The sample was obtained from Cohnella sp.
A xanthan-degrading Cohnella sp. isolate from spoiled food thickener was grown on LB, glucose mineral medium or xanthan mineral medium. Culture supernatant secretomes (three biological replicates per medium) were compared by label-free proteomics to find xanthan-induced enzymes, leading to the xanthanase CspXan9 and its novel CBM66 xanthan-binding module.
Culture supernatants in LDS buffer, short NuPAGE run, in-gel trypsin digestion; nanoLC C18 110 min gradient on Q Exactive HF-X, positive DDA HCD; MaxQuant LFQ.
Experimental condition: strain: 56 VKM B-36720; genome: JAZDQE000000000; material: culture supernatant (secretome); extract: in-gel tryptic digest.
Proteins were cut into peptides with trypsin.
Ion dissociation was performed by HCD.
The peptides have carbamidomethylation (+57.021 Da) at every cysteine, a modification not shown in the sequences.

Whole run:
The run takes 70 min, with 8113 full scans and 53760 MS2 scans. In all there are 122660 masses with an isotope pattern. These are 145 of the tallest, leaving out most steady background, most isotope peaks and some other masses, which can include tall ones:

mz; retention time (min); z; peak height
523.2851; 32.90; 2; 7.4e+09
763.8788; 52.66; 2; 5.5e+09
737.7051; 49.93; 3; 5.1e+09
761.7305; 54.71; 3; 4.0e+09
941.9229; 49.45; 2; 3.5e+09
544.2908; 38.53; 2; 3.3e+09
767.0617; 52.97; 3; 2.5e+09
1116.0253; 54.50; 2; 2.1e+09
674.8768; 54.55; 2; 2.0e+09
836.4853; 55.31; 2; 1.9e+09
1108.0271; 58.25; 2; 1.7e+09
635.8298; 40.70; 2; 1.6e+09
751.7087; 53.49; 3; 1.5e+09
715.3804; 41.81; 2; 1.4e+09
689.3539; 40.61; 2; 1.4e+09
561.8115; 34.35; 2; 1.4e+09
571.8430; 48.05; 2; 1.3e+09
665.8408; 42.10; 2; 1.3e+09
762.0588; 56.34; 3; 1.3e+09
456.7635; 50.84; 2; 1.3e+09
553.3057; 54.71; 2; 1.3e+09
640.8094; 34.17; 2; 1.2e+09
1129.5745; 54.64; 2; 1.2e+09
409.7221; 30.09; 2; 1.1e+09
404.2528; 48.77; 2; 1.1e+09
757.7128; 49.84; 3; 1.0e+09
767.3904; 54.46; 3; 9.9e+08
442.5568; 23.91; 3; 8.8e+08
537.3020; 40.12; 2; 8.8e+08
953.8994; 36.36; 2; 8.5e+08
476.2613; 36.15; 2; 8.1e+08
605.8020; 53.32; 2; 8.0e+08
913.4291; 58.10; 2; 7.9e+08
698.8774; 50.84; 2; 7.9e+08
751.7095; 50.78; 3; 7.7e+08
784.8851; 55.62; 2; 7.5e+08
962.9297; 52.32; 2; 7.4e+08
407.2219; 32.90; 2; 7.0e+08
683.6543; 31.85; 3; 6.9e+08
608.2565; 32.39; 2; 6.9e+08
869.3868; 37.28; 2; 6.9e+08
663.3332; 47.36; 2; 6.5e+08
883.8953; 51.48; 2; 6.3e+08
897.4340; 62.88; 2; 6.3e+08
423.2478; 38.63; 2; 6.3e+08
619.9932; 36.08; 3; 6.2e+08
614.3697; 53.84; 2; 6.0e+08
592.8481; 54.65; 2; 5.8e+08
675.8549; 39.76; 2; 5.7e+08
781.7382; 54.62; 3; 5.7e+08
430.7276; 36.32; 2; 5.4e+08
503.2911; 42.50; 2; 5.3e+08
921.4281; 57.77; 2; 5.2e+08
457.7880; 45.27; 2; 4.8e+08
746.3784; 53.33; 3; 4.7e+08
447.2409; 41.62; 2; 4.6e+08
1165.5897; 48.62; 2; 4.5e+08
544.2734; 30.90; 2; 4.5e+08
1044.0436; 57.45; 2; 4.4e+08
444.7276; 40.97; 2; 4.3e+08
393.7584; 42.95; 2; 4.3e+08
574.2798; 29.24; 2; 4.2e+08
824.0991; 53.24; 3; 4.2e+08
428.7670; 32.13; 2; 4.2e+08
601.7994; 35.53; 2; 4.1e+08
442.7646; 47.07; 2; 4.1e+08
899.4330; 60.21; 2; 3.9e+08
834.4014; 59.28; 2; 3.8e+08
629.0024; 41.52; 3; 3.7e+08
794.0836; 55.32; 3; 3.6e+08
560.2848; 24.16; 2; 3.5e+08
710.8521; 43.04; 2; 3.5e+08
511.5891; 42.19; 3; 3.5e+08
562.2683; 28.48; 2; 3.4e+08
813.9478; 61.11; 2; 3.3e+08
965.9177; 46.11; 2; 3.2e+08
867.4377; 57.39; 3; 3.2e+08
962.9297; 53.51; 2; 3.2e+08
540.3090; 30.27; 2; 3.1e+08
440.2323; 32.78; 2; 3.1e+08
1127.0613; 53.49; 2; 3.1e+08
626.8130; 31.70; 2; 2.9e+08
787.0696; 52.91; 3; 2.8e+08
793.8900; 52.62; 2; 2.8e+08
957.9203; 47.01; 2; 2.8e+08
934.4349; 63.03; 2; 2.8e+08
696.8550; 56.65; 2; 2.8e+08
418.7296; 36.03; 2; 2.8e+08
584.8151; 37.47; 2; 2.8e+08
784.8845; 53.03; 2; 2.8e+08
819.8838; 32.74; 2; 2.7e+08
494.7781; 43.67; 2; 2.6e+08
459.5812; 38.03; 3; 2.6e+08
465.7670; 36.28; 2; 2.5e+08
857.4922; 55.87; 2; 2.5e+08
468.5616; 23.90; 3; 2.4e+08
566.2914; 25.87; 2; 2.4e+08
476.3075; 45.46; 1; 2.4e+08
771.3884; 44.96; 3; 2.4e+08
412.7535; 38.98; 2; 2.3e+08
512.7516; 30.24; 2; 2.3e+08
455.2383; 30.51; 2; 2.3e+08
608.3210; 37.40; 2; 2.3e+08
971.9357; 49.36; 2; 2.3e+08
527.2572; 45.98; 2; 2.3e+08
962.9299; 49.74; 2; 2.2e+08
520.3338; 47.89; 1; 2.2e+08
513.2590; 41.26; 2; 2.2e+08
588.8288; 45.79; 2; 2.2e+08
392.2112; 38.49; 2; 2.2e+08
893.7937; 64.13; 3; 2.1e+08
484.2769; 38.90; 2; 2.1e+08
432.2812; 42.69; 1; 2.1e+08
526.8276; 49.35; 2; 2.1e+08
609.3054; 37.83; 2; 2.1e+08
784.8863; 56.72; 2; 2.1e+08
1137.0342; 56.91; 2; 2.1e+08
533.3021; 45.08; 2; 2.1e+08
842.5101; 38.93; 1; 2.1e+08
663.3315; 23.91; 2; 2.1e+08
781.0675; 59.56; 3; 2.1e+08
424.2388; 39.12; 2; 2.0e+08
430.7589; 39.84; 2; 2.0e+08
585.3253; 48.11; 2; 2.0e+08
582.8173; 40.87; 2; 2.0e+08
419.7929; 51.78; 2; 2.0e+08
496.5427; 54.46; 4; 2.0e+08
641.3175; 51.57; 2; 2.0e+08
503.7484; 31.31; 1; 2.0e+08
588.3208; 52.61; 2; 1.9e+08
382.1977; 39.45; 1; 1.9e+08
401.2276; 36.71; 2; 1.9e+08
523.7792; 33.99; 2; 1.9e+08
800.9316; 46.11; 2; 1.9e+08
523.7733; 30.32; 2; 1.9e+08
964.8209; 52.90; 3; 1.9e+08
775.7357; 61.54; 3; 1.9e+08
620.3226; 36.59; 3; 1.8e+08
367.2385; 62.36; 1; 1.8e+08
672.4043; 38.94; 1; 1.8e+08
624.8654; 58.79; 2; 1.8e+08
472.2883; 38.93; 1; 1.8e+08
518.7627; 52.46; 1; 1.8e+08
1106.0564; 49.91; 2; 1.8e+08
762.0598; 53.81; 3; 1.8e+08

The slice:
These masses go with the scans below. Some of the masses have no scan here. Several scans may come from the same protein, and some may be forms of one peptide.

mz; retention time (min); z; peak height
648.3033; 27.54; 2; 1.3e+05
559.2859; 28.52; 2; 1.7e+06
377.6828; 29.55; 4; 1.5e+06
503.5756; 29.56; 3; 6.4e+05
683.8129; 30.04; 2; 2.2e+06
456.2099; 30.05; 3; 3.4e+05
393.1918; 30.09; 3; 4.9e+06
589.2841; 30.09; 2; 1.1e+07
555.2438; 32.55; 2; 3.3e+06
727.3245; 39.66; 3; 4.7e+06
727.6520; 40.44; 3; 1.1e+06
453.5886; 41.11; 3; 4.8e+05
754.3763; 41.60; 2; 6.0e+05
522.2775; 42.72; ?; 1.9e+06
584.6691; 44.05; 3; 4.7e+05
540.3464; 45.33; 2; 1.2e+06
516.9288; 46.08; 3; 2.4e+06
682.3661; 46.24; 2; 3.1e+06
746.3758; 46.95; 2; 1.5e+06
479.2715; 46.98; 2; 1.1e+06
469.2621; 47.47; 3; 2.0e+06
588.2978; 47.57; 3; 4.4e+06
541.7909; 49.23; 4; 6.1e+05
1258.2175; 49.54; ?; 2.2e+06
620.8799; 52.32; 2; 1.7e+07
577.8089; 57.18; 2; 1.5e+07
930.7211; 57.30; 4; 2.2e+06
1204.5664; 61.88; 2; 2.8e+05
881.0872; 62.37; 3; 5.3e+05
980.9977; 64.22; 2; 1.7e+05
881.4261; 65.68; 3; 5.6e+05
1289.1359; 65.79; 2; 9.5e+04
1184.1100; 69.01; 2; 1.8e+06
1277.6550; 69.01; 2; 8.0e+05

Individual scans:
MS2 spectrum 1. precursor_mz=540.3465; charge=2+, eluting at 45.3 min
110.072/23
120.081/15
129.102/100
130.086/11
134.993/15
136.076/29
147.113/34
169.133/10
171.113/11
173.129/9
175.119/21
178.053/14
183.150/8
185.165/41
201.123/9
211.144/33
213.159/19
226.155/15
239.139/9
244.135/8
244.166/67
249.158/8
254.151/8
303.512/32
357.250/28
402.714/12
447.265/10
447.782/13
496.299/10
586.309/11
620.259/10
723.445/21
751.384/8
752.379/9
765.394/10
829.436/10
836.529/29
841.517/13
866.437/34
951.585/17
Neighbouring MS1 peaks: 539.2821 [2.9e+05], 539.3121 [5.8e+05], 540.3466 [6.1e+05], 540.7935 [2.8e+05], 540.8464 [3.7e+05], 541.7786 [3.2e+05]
Candidate: KGPVLIDIPK [firm, 99%]
Protein: Acetolactate synthase (ilvB, A0ABT6TK06, Cohnella hashimotonis)
Marked peaks:
ion	m/z
y1-H2O+	129.102
y2+	244.166
y1+	147.113
b8+	836.529
y3+	357.250
b7+	723.445
y9+	951.585
y2-H2O+	226.155
y8++	447.782
y1-NH3+	130.086
internal GPV	254.151

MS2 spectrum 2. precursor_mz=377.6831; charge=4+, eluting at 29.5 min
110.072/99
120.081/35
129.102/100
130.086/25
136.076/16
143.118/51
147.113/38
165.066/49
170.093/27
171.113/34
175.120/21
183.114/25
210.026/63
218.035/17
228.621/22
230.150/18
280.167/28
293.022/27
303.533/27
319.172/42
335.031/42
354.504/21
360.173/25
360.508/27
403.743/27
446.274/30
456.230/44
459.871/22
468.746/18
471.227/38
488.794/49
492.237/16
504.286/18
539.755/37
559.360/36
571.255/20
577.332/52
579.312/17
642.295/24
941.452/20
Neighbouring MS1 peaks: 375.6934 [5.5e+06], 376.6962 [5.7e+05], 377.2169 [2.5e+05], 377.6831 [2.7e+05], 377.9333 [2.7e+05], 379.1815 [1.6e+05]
Candidate: LNMAHGELADHSGR [firm, 99%]
Protein: Pyruvate kinase (pyk, A0ABT6TGY2, Cohnella hashimotonis)
Marked peaks:
ion	m/z
immonium H	110.072
y4+	456.230
y3+	319.172
y9++	471.227
y10++	539.755
y10+++ 13C	360.508
y10+++	360.173
y6+	642.295
y4++	228.621
y1+	175.120
y5+	571.255
y9+	941.452

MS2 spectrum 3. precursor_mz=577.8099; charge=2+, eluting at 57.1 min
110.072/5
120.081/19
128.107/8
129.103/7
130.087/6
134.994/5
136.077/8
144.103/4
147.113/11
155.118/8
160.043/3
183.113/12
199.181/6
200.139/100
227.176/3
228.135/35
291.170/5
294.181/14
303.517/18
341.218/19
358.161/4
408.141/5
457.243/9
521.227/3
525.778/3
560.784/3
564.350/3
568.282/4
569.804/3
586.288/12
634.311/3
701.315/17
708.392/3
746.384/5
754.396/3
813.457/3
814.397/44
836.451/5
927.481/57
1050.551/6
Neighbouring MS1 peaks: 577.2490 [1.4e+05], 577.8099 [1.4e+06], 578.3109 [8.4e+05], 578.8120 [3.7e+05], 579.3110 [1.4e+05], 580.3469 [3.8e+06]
Candidate: NLLLDEYFK [firm, 99%]
Protein: 6-phosphogluconate dehydrogenase, decarboxylating (gndA, A0ABT6TKZ3, Cohnella hashimotonis)
Marked peaks:
ion	m/z
a2+	200.139
y7+	927.481
y6+	814.397
b2+	228.135
immonium F	120.081
b3+	341.218
y5+	701.315
y2+	294.181
y4+	586.288
y1+	147.113
y3+	457.243
immonium Y	136.077
y1-H2O+	129.103
y1-NH3+	130.087
internal LL-CO	199.181
internal DEY	408.141
y4-H2O+	568.282
internal LDE	358.161
internal LL	227.176
internal LDEY	521.227

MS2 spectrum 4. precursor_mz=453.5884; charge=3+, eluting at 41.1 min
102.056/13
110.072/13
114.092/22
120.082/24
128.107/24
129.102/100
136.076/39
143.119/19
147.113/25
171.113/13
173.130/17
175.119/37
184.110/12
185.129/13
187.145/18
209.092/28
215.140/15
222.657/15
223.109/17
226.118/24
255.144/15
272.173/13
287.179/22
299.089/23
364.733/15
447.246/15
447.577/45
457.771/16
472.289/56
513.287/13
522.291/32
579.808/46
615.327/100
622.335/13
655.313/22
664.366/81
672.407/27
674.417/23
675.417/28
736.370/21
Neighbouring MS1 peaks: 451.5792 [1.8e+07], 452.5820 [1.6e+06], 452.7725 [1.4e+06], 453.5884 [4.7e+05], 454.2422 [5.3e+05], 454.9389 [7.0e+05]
Candidate: unknown

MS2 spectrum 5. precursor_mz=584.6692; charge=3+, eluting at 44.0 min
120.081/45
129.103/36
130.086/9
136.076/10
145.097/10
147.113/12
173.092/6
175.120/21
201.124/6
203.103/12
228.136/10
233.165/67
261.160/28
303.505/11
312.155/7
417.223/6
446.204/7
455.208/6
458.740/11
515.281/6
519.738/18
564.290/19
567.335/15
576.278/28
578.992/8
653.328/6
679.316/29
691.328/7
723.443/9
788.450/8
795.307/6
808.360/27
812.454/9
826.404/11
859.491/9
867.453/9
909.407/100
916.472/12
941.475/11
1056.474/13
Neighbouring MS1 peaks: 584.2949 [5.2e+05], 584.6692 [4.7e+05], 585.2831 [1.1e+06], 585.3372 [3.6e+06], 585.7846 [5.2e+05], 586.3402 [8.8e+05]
Against scan 1, the neutral mass is about 672.31 Da heavier. Shared peaks include scan 1's b7+ and y1+. Shifted by that mass: scan 1's y2+ to 916.472 (y8+ here).
Candidate: KGPVLIDIPKDVSNEK [good, 90%]
Protein: Acetolactate synthase (ilvB, A0ABT6TK06, Cohnella hashimotonis)
Marked peaks:
ion	m/z
y1-H2O+	129.103
y10-NH3++	564.290
y1+	147.113
y8+	916.472
y8++	458.740
b7+	723.443
y15++	812.454
y1-NH3+	130.086
precursor-NH3+++	578.992
y6+	691.328
y9++	515.281
Apparently also in the isolation window: LFTEDFQNR, 2+, precursor 585.28. Ions: y1+ 175.120, b2+ 261.160, y3+ 417.223, y5+ 679.316, y6+ 808.360, y7+ 909.407, y8+ 1056.474

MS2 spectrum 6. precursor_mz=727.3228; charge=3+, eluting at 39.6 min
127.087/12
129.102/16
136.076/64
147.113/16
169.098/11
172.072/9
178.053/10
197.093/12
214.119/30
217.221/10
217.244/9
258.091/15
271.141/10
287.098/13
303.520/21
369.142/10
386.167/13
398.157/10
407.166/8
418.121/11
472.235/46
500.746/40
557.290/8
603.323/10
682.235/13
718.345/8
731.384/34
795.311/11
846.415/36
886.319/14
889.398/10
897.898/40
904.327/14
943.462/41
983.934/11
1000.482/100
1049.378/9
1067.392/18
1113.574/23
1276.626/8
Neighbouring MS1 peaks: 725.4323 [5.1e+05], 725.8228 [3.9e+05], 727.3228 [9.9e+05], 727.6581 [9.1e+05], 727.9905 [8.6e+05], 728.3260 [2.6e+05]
Candidate: VNGDPCCTYIGPDGAGHYVK [firm, 99%]
Protein: 6-phosphogluconate dehydrogenase, decarboxylating (gndA, A0ABT6TKZ3, Cohnella hashimotonis)
Marked peaks:
ion	m/z
y10+	1000.482
immonium Y	136.076
y9++	472.235
y9+	943.462
y10++	500.746
y16++	897.898
y8+	846.415
y7+	731.384
b2+	214.119
y11+	1113.574
b9+	1067.392
y1+	147.113
y1-H2O+	129.102
internal PC	258.091
b8+	904.327
b8-H2O+	886.319
b4+	386.167
internal PCCTY	682.235
internal NGD	287.098
b2-NH3+	197.093
internal PCC	418.121
y18++	983.934
b4-NH3+	369.142
y16-NH3++	889.398
y5+	603.323
b3+	271.141
b9-H2O+	1049.378
internal NG	172.072
y11++	557.290
y12+	1276.626

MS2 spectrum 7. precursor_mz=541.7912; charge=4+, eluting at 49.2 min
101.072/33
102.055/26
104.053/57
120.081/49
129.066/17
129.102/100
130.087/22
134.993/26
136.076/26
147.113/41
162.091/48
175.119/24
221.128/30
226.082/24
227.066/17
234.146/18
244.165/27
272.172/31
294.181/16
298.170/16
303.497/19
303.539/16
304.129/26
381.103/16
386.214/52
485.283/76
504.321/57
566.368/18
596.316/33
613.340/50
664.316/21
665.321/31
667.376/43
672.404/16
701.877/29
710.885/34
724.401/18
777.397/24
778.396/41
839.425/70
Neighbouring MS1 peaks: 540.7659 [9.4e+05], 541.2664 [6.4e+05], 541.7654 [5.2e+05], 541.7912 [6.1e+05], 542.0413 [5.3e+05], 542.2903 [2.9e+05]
Candidate: AGKPVIVATHMLDSMQVNPR [firm, 99%]
Protein: Pyruvate kinase (pyk, A0ABT6TGY2, Cohnella hashimotonis)
Marked peaks:
ion	m/z
y4+	485.283
immonium M	104.053
y3+	386.214
y5+	613.340
b3-H2O++	120.081
b13++	667.376
b14++	710.885
y5-NH3+	596.316
a2+	101.072
y2+	272.172
b14-H2O++	701.877
y1+	175.119
y11++	664.316
b6+	566.368
b2+	129.066

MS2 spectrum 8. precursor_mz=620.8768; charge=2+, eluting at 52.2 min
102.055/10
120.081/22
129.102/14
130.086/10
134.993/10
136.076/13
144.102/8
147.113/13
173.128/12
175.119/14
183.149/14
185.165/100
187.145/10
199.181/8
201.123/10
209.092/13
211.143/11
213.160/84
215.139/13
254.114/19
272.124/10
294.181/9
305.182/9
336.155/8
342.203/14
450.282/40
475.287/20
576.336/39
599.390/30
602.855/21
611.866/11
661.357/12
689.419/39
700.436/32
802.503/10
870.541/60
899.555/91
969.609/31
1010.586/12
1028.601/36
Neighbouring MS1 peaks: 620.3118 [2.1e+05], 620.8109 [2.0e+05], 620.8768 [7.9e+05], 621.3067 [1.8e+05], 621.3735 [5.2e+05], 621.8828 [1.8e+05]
Candidate: LVEPILTGISAK [good, 90%]
Protein: 6-phosphogluconate dehydrogenase, decarboxylating (gndA, A0ABT6TKZ3, Cohnella hashimotonis)
Marked peaks:
ion	m/z
a2+	185.165
y9+	899.555
b2+	213.160
y9++	450.282
y7+	689.419
y6+	576.336
y10+	1028.601
y5+	475.287
b3+	342.203
y1-H2O+	129.102
internal PI-CO	183.149
internal LT	215.139
y1+	147.113
y10-H2O+	1010.586
internal PI	211.143
y8+	802.503
internal LT-CO	187.145
y1-NH3+	130.086
immonium E	102.055
y2-NH3+	201.123
y3+	305.182

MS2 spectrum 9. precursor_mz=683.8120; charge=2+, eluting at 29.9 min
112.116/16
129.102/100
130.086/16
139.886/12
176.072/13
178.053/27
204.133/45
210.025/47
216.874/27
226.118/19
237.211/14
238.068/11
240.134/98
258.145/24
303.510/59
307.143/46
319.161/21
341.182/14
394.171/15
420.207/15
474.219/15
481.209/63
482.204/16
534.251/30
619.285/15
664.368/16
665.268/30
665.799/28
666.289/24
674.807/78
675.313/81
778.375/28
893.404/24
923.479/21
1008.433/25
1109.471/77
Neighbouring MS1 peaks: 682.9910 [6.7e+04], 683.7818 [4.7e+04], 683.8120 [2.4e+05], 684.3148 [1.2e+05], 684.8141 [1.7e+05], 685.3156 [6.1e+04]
Candidate: EKTDDLMNTDGK [firm, 99%]
Protein: 6-phosphogluconate dehydrogenase, decarboxylating (gndA, A0ABT6TKZ3, Cohnella hashimotonis)
Marked peaks:
ion	m/z
y1-H2O+	129.102
b2-H2O+	240.134
precursor-H2O++ 13C	675.313
precursor-H2O++	674.807
y10+	1109.471
y2+	204.133
y5+	534.251
y7+	778.375
y9+	1008.433
b2+	258.145
y8+	893.404
y3+	319.161
y1-NH3+	130.086
y11++	619.285
b4+	474.219
y4+	420.207
b3-H2O+	341.182

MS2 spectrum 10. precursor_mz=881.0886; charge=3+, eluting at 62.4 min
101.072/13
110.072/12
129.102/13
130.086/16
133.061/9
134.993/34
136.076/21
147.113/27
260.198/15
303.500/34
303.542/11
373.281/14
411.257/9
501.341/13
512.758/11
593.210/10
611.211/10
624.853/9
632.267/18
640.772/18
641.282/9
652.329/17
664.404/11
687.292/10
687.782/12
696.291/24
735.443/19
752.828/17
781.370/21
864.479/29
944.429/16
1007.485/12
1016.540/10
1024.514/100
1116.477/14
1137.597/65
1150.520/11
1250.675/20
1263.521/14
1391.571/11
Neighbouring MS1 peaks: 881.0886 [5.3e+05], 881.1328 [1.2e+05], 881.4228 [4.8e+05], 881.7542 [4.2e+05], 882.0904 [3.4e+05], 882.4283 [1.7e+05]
Candidate: MVHNGIEYGDM[+15.9949]QLICEAYQLLK [firm, 99%]
Protein: 6-phosphogluconate dehydrogenase, decarboxylating (gndA, A0ABT6TKZ3, Cohnella hashimotonis)
Marked peaks:
ion	m/z
y8+	1024.514
y9+	1137.597
y7+	864.479
y1+	147.113
b12++	696.291
immonium Y	136.076
b7+	781.370
y10+	1250.675
y6+	735.443
b11++	632.267
b6+	652.329
b13++	752.828
y1-NH3+	130.086
b8+	944.429
y2+	260.198
b11+	1263.521
y3+	373.281
b10+	1116.477
immonium Q	101.072
y4+	501.341
y1-H2O+	129.102
immonium H	110.072
b12-NH3++	687.782
y8-NH3+	1007.485
b12+	1391.571
y5+	664.404
y8++	512.758
b12-H2O++	687.292

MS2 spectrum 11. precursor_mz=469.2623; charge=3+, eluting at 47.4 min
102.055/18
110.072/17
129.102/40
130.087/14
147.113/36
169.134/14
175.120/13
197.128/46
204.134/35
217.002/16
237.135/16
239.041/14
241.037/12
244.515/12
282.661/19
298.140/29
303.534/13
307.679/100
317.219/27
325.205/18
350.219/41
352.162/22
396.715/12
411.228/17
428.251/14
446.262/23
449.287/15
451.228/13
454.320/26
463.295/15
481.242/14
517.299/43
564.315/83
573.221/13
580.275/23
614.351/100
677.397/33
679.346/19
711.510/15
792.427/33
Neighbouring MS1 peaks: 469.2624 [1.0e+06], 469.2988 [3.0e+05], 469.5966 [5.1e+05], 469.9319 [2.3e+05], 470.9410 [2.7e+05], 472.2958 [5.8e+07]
Candidate: IVHVDIDPAEIGK [firm, 99%]
Protein: Acetolactate synthase (ilvB, A0ABT6TK06, Cohnella hashimotonis)
Marked peaks:
ion	m/z
y6++	307.679
y6+	614.351
b5+	564.315
y5+	517.299
b3+	350.219
y1-H2O+	129.102
y1+	147.113
y2+	204.134
b6+	677.397
b7+	792.427
internal PAE	298.140
y3+	317.219
y4+	446.262
internal HVD	352.162
b5++	282.661
immonium E	102.055
immonium H	110.072
internal PAEI	411.228
internal VH	237.135
b4+	449.287
y1-NH3+	130.087
y4-H2O+	428.251
internal VHVD	451.228
b7++	396.715

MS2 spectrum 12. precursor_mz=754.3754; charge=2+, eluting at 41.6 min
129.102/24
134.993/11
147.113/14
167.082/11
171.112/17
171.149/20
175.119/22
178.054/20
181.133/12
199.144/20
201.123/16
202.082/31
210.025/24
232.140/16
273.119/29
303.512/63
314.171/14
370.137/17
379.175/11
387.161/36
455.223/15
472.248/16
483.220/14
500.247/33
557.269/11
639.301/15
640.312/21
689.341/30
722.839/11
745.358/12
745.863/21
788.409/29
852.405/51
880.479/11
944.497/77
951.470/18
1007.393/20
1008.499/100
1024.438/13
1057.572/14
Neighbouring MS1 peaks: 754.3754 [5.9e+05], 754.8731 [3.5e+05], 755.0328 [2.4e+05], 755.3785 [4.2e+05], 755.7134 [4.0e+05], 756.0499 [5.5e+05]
Candidate: SNANIGVVGM[+15.9949]AVM[+15.9949]GR [firm, 99%]
Protein: 6-phosphogluconate dehydrogenase, decarboxylating (gndA, A0ABT6TKZ3, Cohnella hashimotonis)
Marked peaks:
ion	m/z
y10+	1008.499
y10-CH4SO+	944.497
y8+	852.405
b4+	387.161
b5+	500.247
b2+	202.082
y7-CH4SO+	689.341
b3+	273.119
y8-CH4SO+	788.409
y1+	175.119
precursor-NH3++	745.863
internal VV	199.144
internal VV-CO	171.149
y9+	951.470
b4-NH3+	370.137
internal IG	171.112
y2+	232.140
a5+	472.248
b5-NH3+	483.220
precursor-H2O++	745.358
y3+	379.175
b6+	557.269

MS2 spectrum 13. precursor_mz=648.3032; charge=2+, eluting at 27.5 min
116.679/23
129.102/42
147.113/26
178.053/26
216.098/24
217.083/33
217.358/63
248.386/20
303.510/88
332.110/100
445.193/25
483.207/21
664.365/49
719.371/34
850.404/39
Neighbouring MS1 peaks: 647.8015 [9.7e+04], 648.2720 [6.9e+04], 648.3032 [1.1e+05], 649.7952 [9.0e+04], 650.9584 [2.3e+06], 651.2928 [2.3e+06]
Candidate: TDDLMNTDGKGK via the M+1 peak [good, 90%]
Protein: 6-phosphogluconate dehydrogenase, decarboxylating (gndA, A0ABT6TKZ3, Cohnella hashimotonis)
Marked peaks:
ion	m/z
b3+	332.110
y1-H2O+	129.102
y8+	850.404
y7+	719.371
b2+	217.083
y1+	147.113
b4+	445.193
internal NT	216.098

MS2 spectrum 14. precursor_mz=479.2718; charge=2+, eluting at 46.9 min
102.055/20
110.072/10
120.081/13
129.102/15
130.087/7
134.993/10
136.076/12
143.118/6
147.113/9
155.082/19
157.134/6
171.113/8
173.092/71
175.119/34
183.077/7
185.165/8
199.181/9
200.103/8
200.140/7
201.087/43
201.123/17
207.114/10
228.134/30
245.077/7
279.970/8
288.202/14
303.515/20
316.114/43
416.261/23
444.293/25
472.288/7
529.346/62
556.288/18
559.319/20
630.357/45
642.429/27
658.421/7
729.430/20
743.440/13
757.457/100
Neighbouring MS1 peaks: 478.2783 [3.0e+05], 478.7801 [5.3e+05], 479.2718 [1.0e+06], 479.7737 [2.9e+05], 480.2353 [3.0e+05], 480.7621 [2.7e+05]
Candidate: AEDILQIR [firm, 99%]
Protein: Pyruvate kinase (pyk, A0ABT6TGY2, Cohnella hashimotonis)
Marked peaks:
ion	m/z
y6+	757.457
a2+	173.092
y4+	529.346
b3+	316.114
b2+	201.087
y1+	175.119
y5+	642.429
y3+	416.261
immonium E	102.055
y2+	288.202
b2-H2O+	183.077
internal ED	245.077

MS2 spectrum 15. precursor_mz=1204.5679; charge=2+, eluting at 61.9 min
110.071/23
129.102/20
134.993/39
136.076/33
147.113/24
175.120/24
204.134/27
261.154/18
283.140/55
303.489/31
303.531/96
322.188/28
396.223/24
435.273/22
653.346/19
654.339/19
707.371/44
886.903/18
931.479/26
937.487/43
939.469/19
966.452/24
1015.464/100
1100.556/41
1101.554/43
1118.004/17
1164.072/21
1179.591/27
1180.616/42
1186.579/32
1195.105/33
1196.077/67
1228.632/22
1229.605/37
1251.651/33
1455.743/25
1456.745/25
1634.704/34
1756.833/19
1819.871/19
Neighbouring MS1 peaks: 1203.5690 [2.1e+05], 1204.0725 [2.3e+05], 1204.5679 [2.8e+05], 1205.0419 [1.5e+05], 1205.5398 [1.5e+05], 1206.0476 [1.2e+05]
Candidate: AASEEYDWNLQYGNIAM[+15.9949]IFR via the M+1 peak [good, 90%]
Protein: 6-phosphogluconate dehydrogenase, decarboxylating (gndA, A0ABT6TKZ3, Cohnella hashimotonis)
Marked peaks:
ion	m/z
y9+ 13C	1101.554
y8+	937.487
y9+	1100.556
immonium Y	136.076
y2+	322.188
y12+ 13C	1456.745
y12+	1455.743
y1+	175.120
y3+	435.273
y10+	1228.632
y14+	1756.833
y5+	653.346

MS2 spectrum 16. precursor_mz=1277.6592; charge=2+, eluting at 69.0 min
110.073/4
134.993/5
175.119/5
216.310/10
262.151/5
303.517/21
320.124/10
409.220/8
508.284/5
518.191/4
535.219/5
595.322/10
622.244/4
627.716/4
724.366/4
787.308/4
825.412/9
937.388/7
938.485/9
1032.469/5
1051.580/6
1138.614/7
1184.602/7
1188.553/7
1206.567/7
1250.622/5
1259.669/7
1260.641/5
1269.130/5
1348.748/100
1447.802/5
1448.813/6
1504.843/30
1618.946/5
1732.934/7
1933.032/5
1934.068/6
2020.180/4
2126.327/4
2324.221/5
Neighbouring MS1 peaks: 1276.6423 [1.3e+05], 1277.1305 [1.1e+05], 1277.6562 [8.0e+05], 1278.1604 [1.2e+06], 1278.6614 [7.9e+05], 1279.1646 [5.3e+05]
Candidate: W[+31.9898]TSQSSLDLGVPLSIITESVFSR [good, 85%]
Protein: 6-phosphogluconate dehydrogenase, decarboxylating (gndA, A0ABT6TKZ3, Cohnella hashimotonis)
Marked peaks:
ion	m/z
y12+	1348.748
y14+	1504.843
b2+	320.124
y5+	595.322
y8+	938.485
y7+	825.412
y3+	409.220
b11+	1206.567
y10+	1138.614
y16+	1732.934
b8+	937.388
b11-H2O+	1188.553
y9+	1051.580
y13+ 13C	1448.813
y13+	1447.802
y1+	175.119
y2+	262.151
precursor-NH3++	1269.130
y4+	508.284
b4+	535.219
b9-H2O+	1032.469
b4-NH3+	518.191
y6+	724.366
b5+	622.244

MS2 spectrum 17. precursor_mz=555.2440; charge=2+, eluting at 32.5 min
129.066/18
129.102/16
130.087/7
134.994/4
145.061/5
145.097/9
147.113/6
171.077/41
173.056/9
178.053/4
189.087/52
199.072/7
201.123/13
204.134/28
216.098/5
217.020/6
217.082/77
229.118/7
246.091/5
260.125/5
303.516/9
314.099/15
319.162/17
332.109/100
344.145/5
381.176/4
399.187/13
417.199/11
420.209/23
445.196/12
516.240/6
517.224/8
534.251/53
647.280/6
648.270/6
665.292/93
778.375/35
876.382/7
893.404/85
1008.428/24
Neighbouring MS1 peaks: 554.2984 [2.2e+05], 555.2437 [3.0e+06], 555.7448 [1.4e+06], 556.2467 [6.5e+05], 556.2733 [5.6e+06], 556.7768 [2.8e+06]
Relative to scan 9, this peptide measures about 257.14 Da lighter. Recurring here: that scan's y2+, y3+, y4+, y5+, y7+, y8+ and y9+. Shifted by that mass: scan 9's b4+ to 217.082 (b2+ here).
Candidate: TDDLMNTDGK [firm, 99%]
Protein: 6-phosphogluconate dehydrogenase, decarboxylating (gndA, A0ABT6TKZ3, Cohnella hashimotonis)
Marked peaks:
ion	m/z
b3+	332.109
y6+	665.292
y8+	893.404
b2+	217.082
y5+	534.251
a2+	189.087
y7+	778.375
y2+	204.134
y9+	1008.428
y4+	420.209
y3+	319.162
y1-H2O+	129.102
b3-H2O+	314.099
internal DL-CO	201.123
b4+	445.196
a4+	417.199
internal DG	173.056
y5-NH3+	517.224
b2-H2O+	199.072
y8-NH3+	876.382
internal DL	229.118
y1-NH3+	130.087
y1+	147.113
y5-H2O+	516.240
y6-H2O+	647.280
y6-NH3+	648.270
internal DDL	344.145
internal MN	246.091
internal NT	216.098
internal DG-CO	145.061
y7-NH3++	381.176

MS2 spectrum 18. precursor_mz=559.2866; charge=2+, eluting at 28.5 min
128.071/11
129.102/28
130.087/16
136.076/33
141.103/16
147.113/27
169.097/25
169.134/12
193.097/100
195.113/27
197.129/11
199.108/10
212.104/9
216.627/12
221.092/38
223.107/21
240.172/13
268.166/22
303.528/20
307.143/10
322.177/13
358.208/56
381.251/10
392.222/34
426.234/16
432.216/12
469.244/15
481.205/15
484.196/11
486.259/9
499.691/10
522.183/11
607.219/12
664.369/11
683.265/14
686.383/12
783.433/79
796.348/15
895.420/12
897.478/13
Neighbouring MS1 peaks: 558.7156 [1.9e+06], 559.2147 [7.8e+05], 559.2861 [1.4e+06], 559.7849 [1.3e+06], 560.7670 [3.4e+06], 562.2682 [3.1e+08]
Candidate: GYNPTVQPNK [firm, 99%]
Protein: Acetolactate synthase (ilvB, A0ABT6TK06, Cohnella hashimotonis)
Marked peaks:
ion	m/z
a2+	193.097
y7+	783.433
y3+	358.208
b2+	221.092
y7++	392.222
immonium Y	136.076
y1-H2O+	129.102
y1+	147.113
y1-NH3+	130.087
internal PTVQ	426.234
y4-NH3+	469.244
y8+	897.478
y6+	686.383
internal PT	199.108
a3+	307.143
internal NP	212.104

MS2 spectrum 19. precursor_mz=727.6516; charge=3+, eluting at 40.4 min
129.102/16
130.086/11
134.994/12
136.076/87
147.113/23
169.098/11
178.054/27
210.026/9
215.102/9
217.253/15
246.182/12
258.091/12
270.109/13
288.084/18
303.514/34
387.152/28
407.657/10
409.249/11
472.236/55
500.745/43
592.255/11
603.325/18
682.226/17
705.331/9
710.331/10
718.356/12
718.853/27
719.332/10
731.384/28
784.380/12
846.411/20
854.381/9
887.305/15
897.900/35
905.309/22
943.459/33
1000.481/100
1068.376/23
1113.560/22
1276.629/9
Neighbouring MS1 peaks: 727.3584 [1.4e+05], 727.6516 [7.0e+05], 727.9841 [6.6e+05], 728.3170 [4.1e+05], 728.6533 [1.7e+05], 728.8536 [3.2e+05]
Relative to scan 6, the neutral mass is about 0.99 Da heavier. Recurring here: that scan's y8+, y9+, y9++, y10+, y10++, y11+, y12+ and y16++. Moved by the same mass: that scan's b2+ to 215.102, b4+ to 387.152, b8+ to 905.309, b9+ to 1068.376.
Candidate: VN[+0.9840]GDPCCTYIGPDGAGHYVK [firm, 98%]
Protein: 6-phosphogluconate dehydrogenase, decarboxylating (gndA, A0ABT6TKZ3, Cohnella hashimotonis)
Marked peaks:
ion	m/z
y10+	1000.481
immonium Y	136.076
y9++	472.236
y10++	500.745
y16++	897.900
y9+	943.459
b4+	387.152
y7+	731.384
b9+	1068.376
y1+	147.113
b8+	905.309
y11+	1113.560
y8+	846.411
internal N[+0.9840]GD	288.084
y5+	603.325
y1-H2O+	129.102
b8-H2O+	887.305
internal GDP	270.109
internal PC	258.091
y2+	246.182
y3+	409.249
y1-NH3+	130.086
y12+	1276.629
b2+	215.102

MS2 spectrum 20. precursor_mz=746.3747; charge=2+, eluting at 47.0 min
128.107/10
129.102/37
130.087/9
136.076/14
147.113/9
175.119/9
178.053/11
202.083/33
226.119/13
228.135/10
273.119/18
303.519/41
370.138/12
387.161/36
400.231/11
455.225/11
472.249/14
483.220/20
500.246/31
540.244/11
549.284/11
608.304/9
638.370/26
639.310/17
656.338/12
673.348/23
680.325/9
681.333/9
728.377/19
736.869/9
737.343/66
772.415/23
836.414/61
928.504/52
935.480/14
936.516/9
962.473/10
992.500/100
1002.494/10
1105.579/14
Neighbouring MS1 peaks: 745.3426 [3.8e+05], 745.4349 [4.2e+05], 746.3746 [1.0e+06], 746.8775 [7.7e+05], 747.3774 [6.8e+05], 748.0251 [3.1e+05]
Against scan 12, the neutral mass is about 16.00 Da lighter. The peaks in common include scan 12's b2+, b3+, b4+, b5+ and y1+. Moved by the same mass: that scan's y8+ to 836.414, y9+ to 935.480, y10+ to 992.500.
Candidate: SNANIGVVGMAVM[+15.9949]GR [good, 95%]; alternatively SNANIGVVGM[+15.9949]AVMGR [speculative, 5%]
Too few site-determining ions to place the modification firmly.
Protein: 6-phosphogluconate dehydrogenase, decarboxylating (gndA, A0ABT6TKZ3, Cohnella hashimotonis)
Marked peaks under the best match:
ion	m/z
y10+	992.500
y7+	737.343
y8+	836.414
y10-CH4SO+	928.504
b4+	387.161
b2+	202.083
b5+	500.246
y8-CH4SO+	772.415
y7-CH4SO+	673.348
b5-NH3+	483.220
b3+	273.119
b7-NH3+	639.310
y9+	935.480
y11+	1105.579
a5+	472.249
b7+	656.338
b4-NH3+	370.138
b6-NH3+	540.244
y5+	549.284
internal NI	228.135
y1+	175.119
y6+	680.325

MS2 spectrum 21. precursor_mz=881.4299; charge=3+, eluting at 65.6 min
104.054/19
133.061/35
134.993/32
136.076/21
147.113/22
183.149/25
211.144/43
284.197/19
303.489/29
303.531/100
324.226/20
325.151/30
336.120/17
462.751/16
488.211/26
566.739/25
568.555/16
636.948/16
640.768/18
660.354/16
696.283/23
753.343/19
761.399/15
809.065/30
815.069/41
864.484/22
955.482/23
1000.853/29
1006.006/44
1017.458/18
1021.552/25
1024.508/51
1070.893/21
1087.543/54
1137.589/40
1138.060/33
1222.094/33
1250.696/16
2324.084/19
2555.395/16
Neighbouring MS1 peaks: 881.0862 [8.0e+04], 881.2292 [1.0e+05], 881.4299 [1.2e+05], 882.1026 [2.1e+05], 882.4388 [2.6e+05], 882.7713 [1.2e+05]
Candidate: M[+15.9949]VHNGIEYGDMQLICEAYQLLK via the M+1 peak [fair, 75%]; alternatively MVHNGIEYGDM[+15.9949]QLICEAYQLLK via the M+1 peak [speculative, 5%]; alternatively MVH[+15.9949]NGIEYGDMQLICEAYQLLK via the M+1 peak [speculative, 5%]
Too few site-determining ions to place the modification firmly.
Protein: 6-phosphogluconate dehydrogenase, decarboxylating (gndA, A0ABT6TKZ3, Cohnella hashimotonis)
Marked peaks under the best match:
ion	m/z
y8+	1024.508
y9+	1137.589
b10++	566.739
b12++	696.283
y7+	864.484
y1+	147.113
immonium Y	136.076
immonium M	104.054
b9+	1017.458
internal YGD	336.120
y10+	1250.696

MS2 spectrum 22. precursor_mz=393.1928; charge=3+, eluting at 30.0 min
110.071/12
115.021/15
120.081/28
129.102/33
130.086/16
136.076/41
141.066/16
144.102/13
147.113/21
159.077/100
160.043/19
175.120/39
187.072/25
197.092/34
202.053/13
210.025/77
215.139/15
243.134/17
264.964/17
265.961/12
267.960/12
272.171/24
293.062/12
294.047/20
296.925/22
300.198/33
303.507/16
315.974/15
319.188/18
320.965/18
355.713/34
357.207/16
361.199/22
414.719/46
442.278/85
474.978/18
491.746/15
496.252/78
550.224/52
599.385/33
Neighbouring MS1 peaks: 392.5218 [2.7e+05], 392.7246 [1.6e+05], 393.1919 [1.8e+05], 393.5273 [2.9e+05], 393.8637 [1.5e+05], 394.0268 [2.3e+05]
Candidate: DAYDRDPGLR [firm, 99%]
Protein: 6-phosphogluconate dehydrogenase, decarboxylating (gndA, A0ABT6TKZ3, Cohnella hashimotonis)
Marked peaks:
ion	m/z
a2+	159.077
y4+	442.278
y8++	496.252
internal YDRD	550.224
y7++	414.719
immonium Y	136.076
y1+	175.120
b2+	187.072
y6++	357.207

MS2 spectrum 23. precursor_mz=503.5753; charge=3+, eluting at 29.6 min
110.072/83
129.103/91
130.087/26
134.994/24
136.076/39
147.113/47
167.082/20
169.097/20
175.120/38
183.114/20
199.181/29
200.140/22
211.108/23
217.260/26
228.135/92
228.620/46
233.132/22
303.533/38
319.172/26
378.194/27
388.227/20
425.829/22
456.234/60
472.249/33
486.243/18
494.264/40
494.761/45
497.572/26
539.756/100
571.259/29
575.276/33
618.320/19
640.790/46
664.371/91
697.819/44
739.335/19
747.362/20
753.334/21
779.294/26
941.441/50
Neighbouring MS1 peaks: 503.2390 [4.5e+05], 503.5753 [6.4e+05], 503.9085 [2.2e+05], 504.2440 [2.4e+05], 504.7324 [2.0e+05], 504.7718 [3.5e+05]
Candidate: LNMAHGELADHSGR via the M+1 peak [firm, 99%]
Protein: Pyruvate kinase (pyk, A0ABT6TGY2, Cohnella hashimotonis)
Marked peaks:
ion	m/z
y10++	539.756
b2+	228.135
immonium H	110.072
y4+	456.234
y9+	941.441
y4++	228.620
y12++	640.790
y13++	697.819
y1+	175.120
y11++	575.276
y5+	571.259
y7++	378.194
precursor-NH3+++	497.572
y3+	319.172
b2-NH3+	211.108
a2+	200.140
b7+	753.334

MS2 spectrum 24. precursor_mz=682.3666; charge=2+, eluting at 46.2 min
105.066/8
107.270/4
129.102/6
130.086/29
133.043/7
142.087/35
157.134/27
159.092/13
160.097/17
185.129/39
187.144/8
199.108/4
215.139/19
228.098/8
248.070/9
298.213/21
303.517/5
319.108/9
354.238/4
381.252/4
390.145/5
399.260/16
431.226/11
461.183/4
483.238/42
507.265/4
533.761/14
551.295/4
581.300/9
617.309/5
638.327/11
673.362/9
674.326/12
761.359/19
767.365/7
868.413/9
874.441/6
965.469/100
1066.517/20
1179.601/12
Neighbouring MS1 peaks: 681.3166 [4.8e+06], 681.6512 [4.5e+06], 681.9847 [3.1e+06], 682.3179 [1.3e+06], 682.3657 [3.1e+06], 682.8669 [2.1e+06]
Candidate: AILTPTESGFTAR [firm, 99%]
Protein: Pyruvate kinase (pyk, A0ABT6TGY2, Cohnella hashimotonis)
Marked peaks:
ion	m/z
y9+	965.469
y9++	483.238
b2+	185.129
a2+	157.134
b3+	298.213
y10+	1066.517
internal LT	215.139
b4+	399.260
y10++	533.761
y11+	1179.601
y6+	638.327
precursor-H2O++	673.362
y11-H2O++	581.300
y8+	868.413
internal LT-CO	187.144
y7+	767.365
y5+	551.295
internal TP	199.108
b4-H2O+	381.252

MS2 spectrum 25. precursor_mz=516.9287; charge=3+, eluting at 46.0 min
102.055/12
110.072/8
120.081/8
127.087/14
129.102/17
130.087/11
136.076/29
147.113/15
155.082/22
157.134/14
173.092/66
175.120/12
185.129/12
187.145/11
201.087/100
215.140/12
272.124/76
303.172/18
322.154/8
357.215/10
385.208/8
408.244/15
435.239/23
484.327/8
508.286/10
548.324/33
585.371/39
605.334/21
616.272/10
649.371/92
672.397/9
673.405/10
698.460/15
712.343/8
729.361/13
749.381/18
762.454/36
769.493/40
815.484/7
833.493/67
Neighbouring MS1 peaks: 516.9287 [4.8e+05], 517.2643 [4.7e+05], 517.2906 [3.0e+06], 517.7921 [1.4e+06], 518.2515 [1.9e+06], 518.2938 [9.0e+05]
Candidate: YSHIDLAGSPDFVK [good, 90%]
Protein: Acetolactate synthase (ilvB, A0ABT6TK06, Cohnella hashimotonis)
Marked peaks:
ion	m/z
immonium Y	136.076
y5+	605.334
y5++	303.172
y7+	749.381
y1-H2O+	129.102
y1+	147.113
b6+	729.361
y1-NH3+	130.087
b5+	616.272
y4+	508.286
immonium F	120.081
immonium H	110.072

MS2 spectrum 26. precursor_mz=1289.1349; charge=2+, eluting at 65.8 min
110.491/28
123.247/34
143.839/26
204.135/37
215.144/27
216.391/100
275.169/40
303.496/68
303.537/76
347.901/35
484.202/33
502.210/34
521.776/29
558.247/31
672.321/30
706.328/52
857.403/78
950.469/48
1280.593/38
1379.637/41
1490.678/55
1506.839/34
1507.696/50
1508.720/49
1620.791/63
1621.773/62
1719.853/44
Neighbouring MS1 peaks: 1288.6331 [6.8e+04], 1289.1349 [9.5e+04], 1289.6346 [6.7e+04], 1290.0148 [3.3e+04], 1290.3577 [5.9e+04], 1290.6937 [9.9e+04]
Candidate: AEVSDVANAVIQGADSVMLSGESAAGK via the M+1 peak [good, 90%]
Protein: Pyruvate kinase (pyk, A0ABT6TGY2, Cohnella hashimotonis)
Marked peaks:
ion	m/z
b9+	857.403
y17+	1620.791
y16-NH3+	1490.678
y8+	706.328
y16+	1507.696
y10+	950.469
y18+	1719.853
y15+	1379.637
y3+	275.169
y2+	204.135
b5+	502.210
b5-H2O+	484.202
b7+	672.321

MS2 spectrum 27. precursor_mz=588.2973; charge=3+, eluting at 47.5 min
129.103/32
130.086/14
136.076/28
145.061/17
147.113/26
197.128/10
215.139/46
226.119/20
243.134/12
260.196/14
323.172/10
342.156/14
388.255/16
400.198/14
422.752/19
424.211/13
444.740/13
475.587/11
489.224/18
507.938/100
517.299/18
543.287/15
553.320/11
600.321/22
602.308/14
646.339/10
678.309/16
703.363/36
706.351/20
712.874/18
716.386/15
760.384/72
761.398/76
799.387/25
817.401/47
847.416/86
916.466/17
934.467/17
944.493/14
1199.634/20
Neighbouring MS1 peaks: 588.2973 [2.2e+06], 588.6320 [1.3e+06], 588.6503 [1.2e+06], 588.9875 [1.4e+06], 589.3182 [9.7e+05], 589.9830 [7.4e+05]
Candidate: GFHFIGTGVSGGEEGALK [firm, 99%]
Protein: 6-phosphogluconate dehydrogenase, decarboxylating (gndA, A0ABT6TKZ3, Cohnella hashimotonis)
Marked peaks:
ion	m/z
y9+	847.416
b7+	760.384
b8+	817.401
y7+	703.363
y1-H2O+	129.103
y1+	147.113
b8-H2O+	799.387
y5+	517.299
b4+	489.224
internal SG	145.061
b9+	916.466
y4+	388.255
b8-H2O++	400.198
y1-NH3+	130.086
b5+	602.308
b3+	342.156
y2+	260.196
y9++	424.211
y6+	646.339

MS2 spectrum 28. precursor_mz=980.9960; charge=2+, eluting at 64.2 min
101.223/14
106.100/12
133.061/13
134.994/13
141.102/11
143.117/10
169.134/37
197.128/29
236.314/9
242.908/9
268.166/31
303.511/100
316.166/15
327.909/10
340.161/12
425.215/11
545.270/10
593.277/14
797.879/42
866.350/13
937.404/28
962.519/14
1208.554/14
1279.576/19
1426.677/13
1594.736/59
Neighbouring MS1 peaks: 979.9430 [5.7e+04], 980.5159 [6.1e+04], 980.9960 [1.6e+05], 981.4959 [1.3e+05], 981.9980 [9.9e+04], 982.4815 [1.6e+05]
Candidate: GIPVPAFASALAYYDSYR [good, 90%]
Protein: 6-phosphogluconate dehydrogenase, decarboxylating (gndA, A0ABT6TKZ3, Cohnella hashimotonis)
Marked peaks:
ion	m/z
y14+	1594.736
y14++	797.879
internal PV-CO	169.134
b3+	268.166
internal PV	197.128
y7+	937.404
y11+	1279.576
internal PAF	316.166
y10+	1208.554
y12+	1426.677
y3+	425.215
a2+	143.117
internal PAFASA	545.270

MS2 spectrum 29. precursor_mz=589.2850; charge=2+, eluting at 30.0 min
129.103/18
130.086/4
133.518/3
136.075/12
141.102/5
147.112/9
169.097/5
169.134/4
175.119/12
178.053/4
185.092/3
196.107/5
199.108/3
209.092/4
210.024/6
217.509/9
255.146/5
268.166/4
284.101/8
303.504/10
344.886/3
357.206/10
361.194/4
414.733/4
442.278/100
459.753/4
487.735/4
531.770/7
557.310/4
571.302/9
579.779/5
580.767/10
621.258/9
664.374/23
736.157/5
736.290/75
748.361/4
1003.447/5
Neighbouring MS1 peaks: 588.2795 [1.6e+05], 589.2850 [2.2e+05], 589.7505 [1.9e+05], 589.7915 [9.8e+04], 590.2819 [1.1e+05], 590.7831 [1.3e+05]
The same neutral mass as scan 22, at another charge and at about the same time. Recurring here: scan 22's y1+, y4+ and y6++.
Candidate: DAYDRDPGLR [good, 95%]
Protein: 6-phosphogluconate dehydrogenase, decarboxylating (gndA, A0ABT6TKZ3, Cohnella hashimotonis)
Marked peaks:
ion	m/z
y4+	442.278
b6+	736.290
immonium Y	136.075
y1+	175.119
precursor-NH3++	580.767
y6++	357.206
b5+	621.258
y9++	531.770
b9+	1003.447
y8-NH3++	487.735
internal PGL	268.166

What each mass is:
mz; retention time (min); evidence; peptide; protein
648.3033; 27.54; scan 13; TDDLMNTDGKGK via the M+1 peak; gndA
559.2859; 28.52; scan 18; GYNPTVQPNK; ilvB
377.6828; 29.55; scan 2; LNMAHGELADHSGR; pyk
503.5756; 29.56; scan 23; LNMAHGELADHSGR via the M+1 peak; pyk
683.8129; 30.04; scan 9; EKTDDLMNTDGK; gndA
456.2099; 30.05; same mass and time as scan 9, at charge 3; EKTDDLMNTDGK; gndA
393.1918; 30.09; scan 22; DAYDRDPGLR; gndA
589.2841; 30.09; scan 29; DAYDRDPGLR; gndA
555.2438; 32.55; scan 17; TDDLMNTDGK; gndA
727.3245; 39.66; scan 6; VNGDPCCTYIGPDGAGHYVK; gndA
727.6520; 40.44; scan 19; VN[+0.9840]GDPCCTYIGPDGAGHYVK; gndA
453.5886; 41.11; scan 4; unknown; -
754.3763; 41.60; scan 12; SNANIGVVGM[+15.9949]AVM[+15.9949]GR; gndA
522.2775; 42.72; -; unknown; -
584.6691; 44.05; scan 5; KGPVLIDIPKDVSNEK; ilvB
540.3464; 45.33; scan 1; KGPVLIDIPK; ilvB
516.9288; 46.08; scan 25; YSHIDLAGSPDFVK; ilvB
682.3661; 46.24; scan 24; AILTPTESGFTAR; pyk
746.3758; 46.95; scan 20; SNANIGVVGMAVM[+15.9949]GR (site uncertain); gndA
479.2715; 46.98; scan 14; AEDILQIR; pyk
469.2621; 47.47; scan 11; IVHVDIDPAEIGK; ilvB
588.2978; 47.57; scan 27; GFHFIGTGVSGGEEGALK; gndA
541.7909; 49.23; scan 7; AGKPVIVATHMLDSMQVNPR; pyk
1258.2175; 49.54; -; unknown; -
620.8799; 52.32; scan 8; LVEPILTGISAK; gndA
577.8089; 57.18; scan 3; NLLLDEYFK; gndA
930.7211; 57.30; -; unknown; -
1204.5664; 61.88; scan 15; AASEEYDWNLQYGNIAM[+15.9949]IFR via the M+1 peak; gndA
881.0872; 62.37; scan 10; MVHNGIEYGDM[+15.9949]QLICEAYQLLK; gndA
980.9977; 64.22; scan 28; GIPVPAFASALAYYDSYR; gndA
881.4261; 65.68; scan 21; M[+15.9949]VHNGIEYGDMQLICEAYQLLK via the M+1 peak (site uncertain); gndA
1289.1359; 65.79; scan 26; AEVSDVANAVIQGADSVMLSGESAAGK via the M+1 peak; pyk
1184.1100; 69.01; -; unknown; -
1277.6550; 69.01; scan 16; W[+31.9898]TSQSSLDLGVPLSIITESVFSR; gndA

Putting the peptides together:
- Scans 1, 5, 11, 18 and 25: 5 peptides of Acetolactate synthase (ilvB, A0ABT6TK06, Cohnella hashimotonis). These scans cover residues 174-189, 202-211, 318-330 and 505-518 of its 581 residues.
- Scans 2, 7, 14, 23, 24 and 26: 5 peptides of Pyruvate kinase (pyk, A0ABT6TGY2, Cohnella hashimotonis). These scans cover residues 33-46, 194-201, 267-286, 290-316 and 372-384 of its 471 residues.
- Scans 3, 6, 8, 9, 10, 12, 13, 15, 16, 17, 19, 20, 21, 22, 27, 28 and 29: 13 peptides of 6-phosphogluconate dehydrogenase, decarboxylating (gndA, A0ABT6TKZ3, Cohnella hashimotonis). These scans cover residues 2-16, 37-50, 120-137, 152-205, 266-288, 344-363, 378-396 and 417-434 of its 471 residues.